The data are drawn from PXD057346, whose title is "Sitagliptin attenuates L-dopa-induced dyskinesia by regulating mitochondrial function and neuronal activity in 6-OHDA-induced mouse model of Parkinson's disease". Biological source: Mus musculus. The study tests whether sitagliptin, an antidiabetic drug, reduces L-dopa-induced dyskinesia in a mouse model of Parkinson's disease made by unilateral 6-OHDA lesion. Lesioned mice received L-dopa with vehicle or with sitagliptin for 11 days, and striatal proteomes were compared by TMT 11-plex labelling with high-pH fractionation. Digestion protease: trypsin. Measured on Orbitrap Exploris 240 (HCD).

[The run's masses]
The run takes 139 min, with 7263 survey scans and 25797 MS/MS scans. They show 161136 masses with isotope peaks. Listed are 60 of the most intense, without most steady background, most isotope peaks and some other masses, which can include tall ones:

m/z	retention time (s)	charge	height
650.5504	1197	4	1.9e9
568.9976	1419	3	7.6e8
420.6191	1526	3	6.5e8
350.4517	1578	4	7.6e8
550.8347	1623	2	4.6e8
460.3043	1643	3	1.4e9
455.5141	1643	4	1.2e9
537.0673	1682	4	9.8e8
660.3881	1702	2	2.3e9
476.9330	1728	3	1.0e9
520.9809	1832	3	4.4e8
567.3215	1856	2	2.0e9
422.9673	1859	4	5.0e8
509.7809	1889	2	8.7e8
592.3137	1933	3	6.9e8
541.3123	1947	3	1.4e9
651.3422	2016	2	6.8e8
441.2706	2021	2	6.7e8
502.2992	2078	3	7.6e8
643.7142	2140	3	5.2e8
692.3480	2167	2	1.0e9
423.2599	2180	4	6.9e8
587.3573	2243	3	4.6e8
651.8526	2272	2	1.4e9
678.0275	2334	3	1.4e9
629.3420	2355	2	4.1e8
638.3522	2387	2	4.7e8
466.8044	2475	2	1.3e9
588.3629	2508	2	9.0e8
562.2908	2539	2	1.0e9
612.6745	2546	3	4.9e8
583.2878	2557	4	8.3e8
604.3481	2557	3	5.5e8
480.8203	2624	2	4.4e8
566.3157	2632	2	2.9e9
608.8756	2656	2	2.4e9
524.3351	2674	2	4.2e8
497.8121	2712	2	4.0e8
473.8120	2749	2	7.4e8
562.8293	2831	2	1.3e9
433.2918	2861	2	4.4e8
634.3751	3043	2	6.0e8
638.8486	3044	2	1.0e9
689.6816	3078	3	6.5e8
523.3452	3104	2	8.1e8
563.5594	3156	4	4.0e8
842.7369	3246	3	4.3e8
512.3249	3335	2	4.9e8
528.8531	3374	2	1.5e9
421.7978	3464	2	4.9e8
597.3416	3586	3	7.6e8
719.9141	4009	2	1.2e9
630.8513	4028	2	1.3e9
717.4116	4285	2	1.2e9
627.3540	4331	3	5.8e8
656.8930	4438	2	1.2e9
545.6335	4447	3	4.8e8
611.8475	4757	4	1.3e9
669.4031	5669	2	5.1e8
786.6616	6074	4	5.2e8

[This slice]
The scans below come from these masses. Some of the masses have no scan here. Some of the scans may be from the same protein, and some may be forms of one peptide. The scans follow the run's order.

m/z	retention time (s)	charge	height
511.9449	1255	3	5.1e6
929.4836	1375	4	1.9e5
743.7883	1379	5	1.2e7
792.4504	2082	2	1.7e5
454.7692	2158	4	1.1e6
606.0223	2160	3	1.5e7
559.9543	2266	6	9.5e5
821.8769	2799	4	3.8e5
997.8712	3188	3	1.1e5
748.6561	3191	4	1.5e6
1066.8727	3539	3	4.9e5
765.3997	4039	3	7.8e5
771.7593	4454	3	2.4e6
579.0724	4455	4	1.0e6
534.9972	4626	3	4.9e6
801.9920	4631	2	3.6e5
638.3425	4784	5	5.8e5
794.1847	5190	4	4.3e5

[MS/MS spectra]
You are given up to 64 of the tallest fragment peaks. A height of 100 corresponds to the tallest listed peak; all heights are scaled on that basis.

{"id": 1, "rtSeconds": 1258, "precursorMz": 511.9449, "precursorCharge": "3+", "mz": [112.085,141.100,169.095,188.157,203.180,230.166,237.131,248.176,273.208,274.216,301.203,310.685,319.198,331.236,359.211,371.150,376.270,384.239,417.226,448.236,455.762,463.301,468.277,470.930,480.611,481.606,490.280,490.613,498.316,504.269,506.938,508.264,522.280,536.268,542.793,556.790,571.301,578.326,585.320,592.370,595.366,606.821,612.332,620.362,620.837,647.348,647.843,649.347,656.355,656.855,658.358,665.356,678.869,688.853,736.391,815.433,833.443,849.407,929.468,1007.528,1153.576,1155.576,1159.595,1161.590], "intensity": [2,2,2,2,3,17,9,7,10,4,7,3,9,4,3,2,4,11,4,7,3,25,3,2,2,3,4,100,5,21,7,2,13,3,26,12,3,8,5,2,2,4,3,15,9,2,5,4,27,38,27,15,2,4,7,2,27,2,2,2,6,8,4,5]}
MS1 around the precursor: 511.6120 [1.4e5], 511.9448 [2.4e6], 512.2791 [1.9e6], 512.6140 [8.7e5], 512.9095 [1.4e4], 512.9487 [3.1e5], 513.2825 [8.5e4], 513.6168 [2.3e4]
Rank 1: [TMT6plex]-AM[Oxidation]PRPASDSK[TMT6plex]
Certainty: confident, 99%
Annotation:
y_1	376.270
y_2	463.301
y_3	578.326
y_4	665.356
y_5	736.391
y_6	833.443
y_6++	417.226
b_1	301.203
b_2	448.236
b_8++	536.268
y_4-H2O	647.348
y_6-H2O	815.433
b_2-CH4SO	384.239
b_8-CH4SO	1007.528
a_1	273.208
precursor-CH4SO+++	490.613
int. PASD	371.150
immonium R-NH3	112.085
whole tag	230.166

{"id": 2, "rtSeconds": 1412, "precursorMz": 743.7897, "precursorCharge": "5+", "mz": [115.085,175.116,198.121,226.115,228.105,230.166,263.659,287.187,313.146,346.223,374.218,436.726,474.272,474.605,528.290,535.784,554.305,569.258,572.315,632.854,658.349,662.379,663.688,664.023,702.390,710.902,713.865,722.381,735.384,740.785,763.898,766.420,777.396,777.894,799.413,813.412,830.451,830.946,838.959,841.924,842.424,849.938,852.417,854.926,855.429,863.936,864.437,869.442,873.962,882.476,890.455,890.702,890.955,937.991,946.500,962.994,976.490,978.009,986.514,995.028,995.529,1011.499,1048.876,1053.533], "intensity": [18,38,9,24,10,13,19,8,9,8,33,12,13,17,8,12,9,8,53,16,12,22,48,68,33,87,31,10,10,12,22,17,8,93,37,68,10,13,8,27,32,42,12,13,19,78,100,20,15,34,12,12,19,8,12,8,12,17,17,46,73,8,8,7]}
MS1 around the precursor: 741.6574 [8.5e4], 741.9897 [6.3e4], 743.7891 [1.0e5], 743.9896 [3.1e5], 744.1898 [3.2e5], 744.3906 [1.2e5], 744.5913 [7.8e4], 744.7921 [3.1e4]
Rank 1: [TMT6plex]-GSPTPSGTRPTTGQATPQSQQPPK[TMT6plex]PPEQSRR
Certainty: confident, 99%
Annotation:
y_1	175.116
y_7	869.442
y_9++	662.379
y_10++	710.902
y_10+++	474.272
y_12++	838.959
y_13++	882.476
y_14++	946.500
y_15++	995.028
y_15+++	663.688
b_1	287.187
b_2	374.218
b_4	572.315
b_9++	535.784
b_13++	713.865
b_14++	777.894
b_15++	813.412
b_16++	863.936
b_18++	976.490
y_4-H2O	528.290
y_7-NH3	852.417
y_10-NH3++	702.390
y_11-NH3++	766.420
y_12-NH3++	830.451
y_13-NH3++	873.962
y_14-NH3++	937.991
y_15-NH3++	986.514
b_4-H2O	554.305
b_9-NH3	1053.533
b_16-H2O++	854.926
b_16-NH3++	855.429
b_19-NH3++	1011.499
a_2	346.223
int. PQ-CO	198.121
int. PQ	226.115
int. PQS	313.146
int. PQSQQ	569.258
whole tag	230.166
y_10+++ 13C	474.605
y_15+++ 13C	664.023
y_12-NH3++ 13C	830.946
b_16++ 13C	864.437
y_15++ 13C	995.529

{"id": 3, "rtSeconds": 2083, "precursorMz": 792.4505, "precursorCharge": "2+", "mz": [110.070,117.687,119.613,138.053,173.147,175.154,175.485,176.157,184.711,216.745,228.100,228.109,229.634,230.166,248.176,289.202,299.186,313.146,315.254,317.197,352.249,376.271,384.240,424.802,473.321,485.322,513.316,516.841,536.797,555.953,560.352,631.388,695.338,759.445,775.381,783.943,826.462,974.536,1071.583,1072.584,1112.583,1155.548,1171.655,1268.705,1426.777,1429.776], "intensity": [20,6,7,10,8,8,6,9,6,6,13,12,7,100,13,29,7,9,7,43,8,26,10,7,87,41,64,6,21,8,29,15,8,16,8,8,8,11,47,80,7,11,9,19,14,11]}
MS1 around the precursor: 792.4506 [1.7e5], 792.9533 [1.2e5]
Rank 1: [TMT6plex]-SPVPSQQASPK[TMT6plex]
Certainty: confident, 99%
Annotation:
y_1	376.271
y_2	473.321
y_3	560.352
y_4	631.388
y_5	759.445
y_7	974.536
y_8	1071.583
b_1	317.197
b_3	513.316
a_1	289.202
a_3	485.322
precursor-NH3++	783.943
int. PSQ	313.146
whole tag	230.166

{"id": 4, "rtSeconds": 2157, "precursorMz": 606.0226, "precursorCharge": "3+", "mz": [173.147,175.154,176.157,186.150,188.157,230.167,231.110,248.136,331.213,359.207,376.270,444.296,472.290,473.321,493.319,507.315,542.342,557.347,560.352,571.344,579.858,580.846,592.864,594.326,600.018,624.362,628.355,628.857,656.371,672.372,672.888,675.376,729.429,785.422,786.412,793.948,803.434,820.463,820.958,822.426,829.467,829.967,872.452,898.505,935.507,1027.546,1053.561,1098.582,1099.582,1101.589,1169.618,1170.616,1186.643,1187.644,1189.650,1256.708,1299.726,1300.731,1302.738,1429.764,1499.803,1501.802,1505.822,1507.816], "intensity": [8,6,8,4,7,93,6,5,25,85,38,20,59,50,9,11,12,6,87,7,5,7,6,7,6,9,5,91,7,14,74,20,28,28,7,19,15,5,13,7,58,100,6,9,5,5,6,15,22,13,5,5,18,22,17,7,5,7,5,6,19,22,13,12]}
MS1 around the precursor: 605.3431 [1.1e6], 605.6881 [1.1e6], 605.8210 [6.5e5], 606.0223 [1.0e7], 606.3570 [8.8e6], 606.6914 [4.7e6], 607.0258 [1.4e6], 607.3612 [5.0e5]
Rank 1: [TMT6plex]-ELPSK[TMT6plex]QDSPK[TMT6plex]
Certainty: confident, 99%
Annotation:
y_1	376.270
y_2	473.321
y_3	560.352
y_4	675.376
y_5	803.434
y_6++	580.846
y_7++	624.362
y_8++	672.888
y_9++	729.429
b_1	359.207
b_2	472.290
b_4	656.371
b_5++	507.315
b_6++	571.344
b_7	1256.708
b_7++	628.857
b_8++	672.372
y_3-H2O	542.342
y_5-H2O	785.422
y_5-NH3	786.412
a_1	331.213
a_2	444.296
precursor-H2O+++	600.018
int. PSK[TMT6plex]QDS	872.452
whole tag	230.167

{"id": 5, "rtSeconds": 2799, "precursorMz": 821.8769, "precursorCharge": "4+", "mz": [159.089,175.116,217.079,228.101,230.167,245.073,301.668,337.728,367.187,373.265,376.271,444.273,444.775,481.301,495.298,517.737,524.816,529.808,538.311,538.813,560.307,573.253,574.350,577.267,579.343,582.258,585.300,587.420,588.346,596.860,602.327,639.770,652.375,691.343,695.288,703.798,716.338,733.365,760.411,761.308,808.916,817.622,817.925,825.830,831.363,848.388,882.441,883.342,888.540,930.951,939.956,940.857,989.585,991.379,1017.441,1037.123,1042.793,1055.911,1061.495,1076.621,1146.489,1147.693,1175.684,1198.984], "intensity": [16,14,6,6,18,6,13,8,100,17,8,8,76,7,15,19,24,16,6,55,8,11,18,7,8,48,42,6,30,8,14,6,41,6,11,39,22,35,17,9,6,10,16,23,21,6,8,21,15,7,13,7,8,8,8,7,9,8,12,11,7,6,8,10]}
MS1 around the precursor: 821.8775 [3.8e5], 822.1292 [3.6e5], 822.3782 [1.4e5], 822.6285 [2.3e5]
Rank 1: [TMT6plex]-K[TMT6plex]SVDTSVQTDDEDQDEWDMPSRSR
Certainty: confident, 99%
Annotation:
y_1	175.116
y_5	602.327
y_5++	301.668
y_6	733.365
y_6++	367.187
y_7	848.388
y_8++	517.737
y_9++	582.258
y_10++	639.770
y_11++	703.798
y_12++	761.308
y_13++	825.830
y_14++	883.342
y_15++	940.857
y_16++	991.379
y_20++	1198.984
b_1	587.420
b_2++	337.728
b_4	888.540
b_4++	444.775
b_5	989.585
b_5++	495.298
b_6	1076.621
b_6++	538.813
b_7	1175.684
b_7++	588.346
b_8++	652.375
b_10++	760.411
b_11++	817.925
b_12++	882.441
b_13++	939.956
b_15++	1061.495
y_5-NH3	585.300
y_6-NH3	716.338
y_7-NH3	831.363
y_8-NH3	1017.441
y_9-NH3	1146.489
y_9-H2O++	573.253
y_11-NH3++	695.288
b_6-H2O++	529.808
b_7-H2O++	579.343
b_11-H2O++	808.916
b_13-H2O++	930.951
a_7	1147.693
precursor-NH3++++	817.622
int. DT	217.079
int. DE	245.073
immonium W	159.089
whole tag	230.167

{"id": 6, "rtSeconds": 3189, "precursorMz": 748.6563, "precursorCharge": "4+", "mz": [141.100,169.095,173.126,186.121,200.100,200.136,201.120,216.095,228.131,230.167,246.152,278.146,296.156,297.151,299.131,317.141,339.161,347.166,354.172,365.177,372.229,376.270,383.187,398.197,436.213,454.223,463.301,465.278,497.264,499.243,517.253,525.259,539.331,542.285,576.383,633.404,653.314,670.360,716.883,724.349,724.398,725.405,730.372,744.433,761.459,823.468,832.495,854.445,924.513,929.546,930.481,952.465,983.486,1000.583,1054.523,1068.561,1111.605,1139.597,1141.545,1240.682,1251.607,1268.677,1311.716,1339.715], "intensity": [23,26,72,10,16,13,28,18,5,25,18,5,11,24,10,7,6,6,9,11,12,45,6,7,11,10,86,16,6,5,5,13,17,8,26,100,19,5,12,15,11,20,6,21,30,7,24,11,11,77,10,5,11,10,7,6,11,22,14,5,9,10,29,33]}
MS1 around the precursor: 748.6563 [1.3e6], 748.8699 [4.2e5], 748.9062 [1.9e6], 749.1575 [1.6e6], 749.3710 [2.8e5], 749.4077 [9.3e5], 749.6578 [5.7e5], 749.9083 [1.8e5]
Rank 1: SISQTVTGRPLQAPPTSAAQAPAQGLSK[TMT6plex]
Certainty: fairly confident, 90%
Annotation:
y_1	376.270
y_2	463.301
y_3	576.383
y_4	633.404
y_5	761.459
y_6	832.495
y_7	929.546
y_7++	465.278
y_8	1000.583
b_2	201.120
b_5	517.253
b_9	930.481
b_12	1268.677
b_13	1339.715
b_13++	670.360
y_5-NH3	744.433
y_5-H2O++	372.229
y_9-NH3	1111.605
b_4-H2O	398.197
b_5-H2O	499.243
a_2	173.126
a_12	1240.682
a_13	1311.716
int. AP-CO	141.100
int. AP	169.095
int. QA	200.100
int. SQ	216.095
int. PPT-H2O	278.146
int. PPT	296.156
int. QAP	297.151
int. SQT-H2O	299.131
int. SQT	317.141
int. PAQG	354.172
int. PPTS	383.187
int. PPTSA	454.223
int. PPTSAA	525.259
whole tag	230.167

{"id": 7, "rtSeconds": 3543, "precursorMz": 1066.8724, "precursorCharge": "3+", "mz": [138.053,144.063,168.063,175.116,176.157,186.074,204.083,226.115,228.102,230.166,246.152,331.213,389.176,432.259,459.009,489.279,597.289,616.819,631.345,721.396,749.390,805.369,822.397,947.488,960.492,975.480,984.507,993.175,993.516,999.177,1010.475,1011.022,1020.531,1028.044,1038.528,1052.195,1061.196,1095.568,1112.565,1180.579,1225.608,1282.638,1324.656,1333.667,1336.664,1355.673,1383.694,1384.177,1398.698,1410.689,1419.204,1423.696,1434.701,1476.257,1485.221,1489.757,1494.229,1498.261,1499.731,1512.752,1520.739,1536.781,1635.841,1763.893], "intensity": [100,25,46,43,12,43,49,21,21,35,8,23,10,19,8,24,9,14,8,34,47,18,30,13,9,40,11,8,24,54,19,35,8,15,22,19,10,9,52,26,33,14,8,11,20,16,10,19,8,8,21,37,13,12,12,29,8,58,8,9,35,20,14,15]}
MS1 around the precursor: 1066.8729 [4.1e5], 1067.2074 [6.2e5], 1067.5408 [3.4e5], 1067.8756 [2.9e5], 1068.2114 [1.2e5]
Rank 1: [TMT6plex]-TTGPYPETRQVISGVGISTPQYSTAR, carrying O-linked sugar of composition HexNAc1 (+203.079 Da) at an undetermined site
Certainty: fairly confident, 90%
Annotation:
y_1	175.116
y_2	246.152
y_5	597.289
y_7	822.397
y_9	1010.475
y_11	1180.579
y_13	1336.664
y_14	1423.696
y_15	1536.781
y_16	1635.841
y_24++	1282.638
b_1	331.213
b_2	432.259
b_3	489.279
b_5	749.390
b_7	975.480
b_9++	616.819
y_7-NH3	805.369
y_25-NH3++	1324.656
b_18-H2O++	1028.044
a_5	721.396
a_7	947.488
HexNAc fragment	138.053
HexNAc fragment	144.063
HexNAc-2H2O	168.063
HexNAc-H2O	186.074
HexNAc	204.083
Y0+++	999.177
Y0++	1498.261
int. PQ	226.115
int. PQY	389.176
whole tag	230.166

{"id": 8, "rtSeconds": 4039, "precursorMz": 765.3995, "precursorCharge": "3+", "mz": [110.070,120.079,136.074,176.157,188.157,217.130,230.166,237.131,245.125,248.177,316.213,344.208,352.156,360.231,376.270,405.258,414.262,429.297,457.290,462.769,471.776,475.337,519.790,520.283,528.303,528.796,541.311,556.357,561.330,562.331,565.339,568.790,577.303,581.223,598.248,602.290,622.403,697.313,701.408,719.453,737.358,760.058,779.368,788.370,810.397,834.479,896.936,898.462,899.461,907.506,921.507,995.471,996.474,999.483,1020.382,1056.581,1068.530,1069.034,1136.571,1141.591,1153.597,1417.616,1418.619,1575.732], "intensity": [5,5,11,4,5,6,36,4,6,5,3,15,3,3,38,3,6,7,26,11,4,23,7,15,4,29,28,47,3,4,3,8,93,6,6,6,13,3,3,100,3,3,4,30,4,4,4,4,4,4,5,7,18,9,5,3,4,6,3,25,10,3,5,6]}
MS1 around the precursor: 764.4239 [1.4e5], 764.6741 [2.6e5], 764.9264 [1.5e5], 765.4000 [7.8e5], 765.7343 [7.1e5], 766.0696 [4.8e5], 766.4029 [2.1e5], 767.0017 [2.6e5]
Rank 1: [TMT6plex]-NLVPRDNN[Deamidated]GYSDPFVK[TMT6plex]
Certainty: confident, 98%
Annotation:
y_1	376.270
y_2	475.337
y_3	622.403
y_4	719.453
y_4++	360.231
y_5	834.479
y_6	921.507
y_8	1141.591
b_1	344.208
b_2	457.290
b_3	556.357
b_5++	405.258
b_6++	462.769
b_7++	519.790
b_8	1153.597
b_8++	577.303
b_12	1575.732
b_12++	788.370
b_6-NH3	907.506
b_8-NH3	1136.571
b_8-NH3++	568.790
b_12-H2O++	779.368
a_1	316.213
a_2	429.297
int. PF-CO	217.130
int. PF	245.125
int. PRDNN[Deamidated]	598.248
immonium F	120.079
immonium Y	136.074
whole tag	230.166

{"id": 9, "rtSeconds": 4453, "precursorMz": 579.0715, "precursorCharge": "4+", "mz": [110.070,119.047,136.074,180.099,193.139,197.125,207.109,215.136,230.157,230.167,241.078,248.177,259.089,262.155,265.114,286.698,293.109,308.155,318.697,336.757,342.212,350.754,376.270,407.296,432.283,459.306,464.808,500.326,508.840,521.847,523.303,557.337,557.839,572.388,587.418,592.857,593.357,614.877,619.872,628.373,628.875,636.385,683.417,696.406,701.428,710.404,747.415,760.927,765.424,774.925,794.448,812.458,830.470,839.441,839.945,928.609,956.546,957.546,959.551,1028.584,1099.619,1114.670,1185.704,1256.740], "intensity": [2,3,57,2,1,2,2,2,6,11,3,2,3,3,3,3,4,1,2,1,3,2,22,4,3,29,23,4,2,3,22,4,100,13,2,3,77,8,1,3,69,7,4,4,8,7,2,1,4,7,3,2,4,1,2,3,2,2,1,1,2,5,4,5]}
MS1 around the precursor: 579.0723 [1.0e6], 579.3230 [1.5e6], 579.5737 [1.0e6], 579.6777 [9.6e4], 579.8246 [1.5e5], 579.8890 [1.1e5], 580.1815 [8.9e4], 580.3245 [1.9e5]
Rank 1: [TMT6plex]-K[TMT6plex]LLDADAAYEELM[Oxidation]K[TMT6plex]
Certainty: confident, 99%
Annotation:
y_1	376.270
y_2	523.303
y_2++	262.155
y_3	636.385
y_3++	318.697
y_4	765.424
b_1	587.418
b_2++	350.754
b_3++	407.296
b_4	928.609
b_4++	464.808
b_5++	500.326
b_6	1114.670
b_6++	557.839
b_7	1185.704
b_7++	593.357
b_8	1256.740
b_8++	628.875
b_9++	710.404
b_10++	774.925
b_11++	839.441
y_2-CH4SO	459.306
y_2-CH4SO++	230.157
y_3-CH4SO	572.388
y_3-CH4SO++	286.698
y_4-CH4SO	701.428
y_4-H2O	747.415
y_5-CH4SO	830.470
b_8-H2O++	619.872
int. EE-H2O	241.078
int. EE	259.089
int. YE-CO	265.114
int. YE	293.109
immonium Y	136.074
whole tag	230.167
b_11++ 13C	839.945

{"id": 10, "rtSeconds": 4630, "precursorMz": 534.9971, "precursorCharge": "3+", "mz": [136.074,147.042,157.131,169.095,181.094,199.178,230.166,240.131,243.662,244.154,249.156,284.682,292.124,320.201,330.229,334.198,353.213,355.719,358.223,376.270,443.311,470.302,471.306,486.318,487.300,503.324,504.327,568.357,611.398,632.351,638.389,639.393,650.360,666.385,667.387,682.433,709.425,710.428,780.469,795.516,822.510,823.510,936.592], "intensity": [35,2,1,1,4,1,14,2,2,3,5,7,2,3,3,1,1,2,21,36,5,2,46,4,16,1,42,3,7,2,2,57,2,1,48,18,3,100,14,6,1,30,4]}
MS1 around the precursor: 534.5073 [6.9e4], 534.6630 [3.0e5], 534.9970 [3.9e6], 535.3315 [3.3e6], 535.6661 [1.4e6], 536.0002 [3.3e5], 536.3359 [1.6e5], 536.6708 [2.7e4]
Rank 1: [TMT6plex]-QLPAAILYQK[TMT6plex]
Certainty: confident, 99%
Annotation:
y_1	376.270
y_2	504.327
y_3	667.387
y_3++	334.198
y_4	780.469
b_1	358.223
b_2	471.306
b_3	568.357
b_4	639.393
b_5	710.428
b_6	823.510
b_7	936.592
y_2-H2O	486.318
y_2-NH3	487.300
y_2-NH3++	244.154
y_3-NH3	650.360
a_1	330.229
a_2	443.311
a_4	611.398
a_5	682.433
a_6	795.516
int. PA	169.095
int. PAA	240.131
int. YQ	292.124
int. LPAA	353.213
immonium Y	136.074
whole tag	230.166

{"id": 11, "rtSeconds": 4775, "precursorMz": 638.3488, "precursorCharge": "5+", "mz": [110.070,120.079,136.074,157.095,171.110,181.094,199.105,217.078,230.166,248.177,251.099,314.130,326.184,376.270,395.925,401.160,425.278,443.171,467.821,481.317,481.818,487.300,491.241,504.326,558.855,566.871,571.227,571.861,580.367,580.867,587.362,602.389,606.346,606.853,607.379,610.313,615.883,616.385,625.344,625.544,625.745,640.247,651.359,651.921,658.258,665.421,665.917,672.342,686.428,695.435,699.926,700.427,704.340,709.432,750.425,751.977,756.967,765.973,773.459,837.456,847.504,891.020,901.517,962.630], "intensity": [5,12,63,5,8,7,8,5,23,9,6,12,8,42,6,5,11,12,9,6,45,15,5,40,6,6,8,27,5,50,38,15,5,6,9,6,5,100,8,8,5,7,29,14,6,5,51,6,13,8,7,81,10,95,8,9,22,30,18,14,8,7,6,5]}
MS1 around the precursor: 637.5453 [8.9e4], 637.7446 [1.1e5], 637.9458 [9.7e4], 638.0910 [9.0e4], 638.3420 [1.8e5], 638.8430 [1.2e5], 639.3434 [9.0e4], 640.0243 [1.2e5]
Rank 1: [TMT6plex]-VYK[TMT6plex]LPTAVSLYSPTDEQSVM[Oxidation]QK[TMT6plex]
Certainty: confident, 99%
Annotation:
y_1	376.270
y_2	504.326
y_3	651.359
y_3++	326.184
y_4	750.425
y_5	837.456
y_10++	704.340
b_3++	425.278
b_4	962.630
b_4++	481.818
b_6++	580.867
b_7++	616.385
b_8++	665.917
b_9++	709.432
b_10++	765.973
b_11++	847.504
b_12++	891.020
y_2-NH3	487.300
y_3-CH4SO	587.362
y_4-CH4SO	686.428
y_5-CH4SO	773.459
y_6-CH4SO	901.517
y_10-CH4SO++	672.342
b_6-H2O++	571.861
b_7-H2O++	607.379
b_9-H2O++	700.427
b_10-H2O++	756.967
precursor-CH4SO^5	625.544
int. AV	171.110
int. PT-H2O	181.094
int. PT	199.105
int. TD	217.078
int. YS	251.099
int. PTD	314.130
int. SPTD	401.160
int. PTDE	443.171
int. PTDEQ	571.227
int. PTDEQS	658.258
immonium Y	136.074
whole tag	230.166
precursor-CH4SO^5 13C	625.745

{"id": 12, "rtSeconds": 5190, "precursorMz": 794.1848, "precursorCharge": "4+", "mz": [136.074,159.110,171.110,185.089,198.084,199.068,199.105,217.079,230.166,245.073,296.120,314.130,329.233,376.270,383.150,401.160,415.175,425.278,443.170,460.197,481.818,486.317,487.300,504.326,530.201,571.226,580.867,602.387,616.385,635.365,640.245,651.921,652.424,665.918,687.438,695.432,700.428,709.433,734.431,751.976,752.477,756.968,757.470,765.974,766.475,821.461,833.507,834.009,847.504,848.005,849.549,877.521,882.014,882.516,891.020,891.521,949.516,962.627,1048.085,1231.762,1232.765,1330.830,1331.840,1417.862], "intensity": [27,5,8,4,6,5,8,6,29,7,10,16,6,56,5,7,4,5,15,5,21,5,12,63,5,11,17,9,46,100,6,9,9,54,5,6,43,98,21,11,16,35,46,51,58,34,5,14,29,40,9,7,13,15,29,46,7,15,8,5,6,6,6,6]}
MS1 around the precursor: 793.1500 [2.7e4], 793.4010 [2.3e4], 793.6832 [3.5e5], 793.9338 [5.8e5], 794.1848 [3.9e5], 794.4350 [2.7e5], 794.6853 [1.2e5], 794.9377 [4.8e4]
Rank 1: [TMT6plex]-VYK[TMT6plex]LPTAVSLYSPTDEQSVMQK[TMT6plex] selected as M+2
Certainty: confident, 99%
Annotation:
y_1	376.270
y_2	504.326
y_3	635.365
y_4	734.431
y_5	821.461
y_6	949.516
b_1	329.233
b_3	849.549
b_3++	425.278
b_4	962.627
b_4++	481.818
b_6++	580.867
b_7	1231.762
b_7++	616.385
b_8	1330.830
b_8++	665.918
b_9	1417.862
b_9++	709.433
b_10++	765.974
b_11++	847.504
b_12++	891.020
y_2-H2O	486.317
y_2-NH3	487.300
b_9-H2O++	700.428
b_10-H2O++	756.968
b_12-H2O++	882.014
int. AV	171.110
int. SP	185.089
int. TD-H2O	199.068
int. PT	199.105
int. TD	217.079
int. DE	245.073
int. PTD-H2O	296.120
int. PTD	314.130
int. SPTD	401.160
int. PTDE	443.170
int. PTDEQ	571.226
immonium Y	136.074
whole tag	230.166
b_10-H2O++ 13C	757.470
b_10++ 13C	766.475
b_11++ 13C	848.005
b_12-H2O++ 13C	882.516
b_12++ 13C	891.521
b_7 13C	1232.765
b_8 13C	1331.840

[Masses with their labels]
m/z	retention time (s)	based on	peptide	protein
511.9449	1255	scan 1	[TMT6plex]-AM[Oxidation]PRPASDSK[TMT6plex]	Pclo
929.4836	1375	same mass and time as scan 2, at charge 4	[TMT6plex]-GSPTPSGTRPTTGQATPQSQQPPK[TMT6plex]PPEQSRR	Pclo
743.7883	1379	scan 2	[TMT6plex]-GSPTPSGTRPTTGQATPQSQQPPK[TMT6plex]PPEQSRR	Pclo
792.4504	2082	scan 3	[TMT6plex]-SPVPSQQASPK[TMT6plex]	Pclo
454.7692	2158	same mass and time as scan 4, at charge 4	[TMT6plex]-ELPSK[TMT6plex]QDSPK[TMT6plex]	Pclo
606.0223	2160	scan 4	[TMT6plex]-ELPSK[TMT6plex]QDSPK[TMT6plex]	Pclo
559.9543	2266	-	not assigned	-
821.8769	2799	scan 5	[TMT6plex]-K[TMT6plex]SVDTSVQTDDEDQDEWDMPSRSR	Pclo
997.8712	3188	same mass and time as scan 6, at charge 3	SISQTVTGRPLQAPPTSAAQAPAQGLSK[TMT6plex]	Pclo
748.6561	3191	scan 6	SISQTVTGRPLQAPPTSAAQAPAQGLSK[TMT6plex]	Pclo
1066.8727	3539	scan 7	[TMT6plex]-TTGPYPETRQVISGVGISTPQYSTAR plus O-linked sugar of composition HexNAc1 (+203.079 Da), site not determined	Pclo
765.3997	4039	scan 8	[TMT6plex]-NLVPRDNN[Deamidated]GYSDPFVK[TMT6plex]	Pclo
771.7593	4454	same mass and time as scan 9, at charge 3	[TMT6plex]-K[TMT6plex]LLDADAAYEELM[Oxidation]K[TMT6plex]	Pclo
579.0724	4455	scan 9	[TMT6plex]-K[TMT6plex]LLDADAAYEELM[Oxidation]K[TMT6plex]	Pclo
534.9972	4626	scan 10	[TMT6plex]-QLPAAILYQK[TMT6plex]	Pclo
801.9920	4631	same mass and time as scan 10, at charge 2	[TMT6plex]-QLPAAILYQK[TMT6plex]	Pclo
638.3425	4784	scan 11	[TMT6plex]-VYK[TMT6plex]LPTAVSLYSPTDEQSVM[Oxidation]QK[TMT6plex]	Pclo
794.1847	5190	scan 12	[TMT6plex]-VYK[TMT6plex]LPTAVSLYSPTDEQSVMQK[TMT6plex] selected as M+2	Pclo

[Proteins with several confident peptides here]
- Scans 1, 2, 3, 4, 5, 6, 7, 8, 9, 10, 11 and 12: 11 peptides of Protein piccolo (Pclo, Q9QYX7). These scans cover residues 502-529, 617-627, 629-638, 763-772, 812-842, 1818-1839, 1992-2005, 2971-2996, 3395-3418, 4106-4115 and 4646-4661 of its 5068 residues.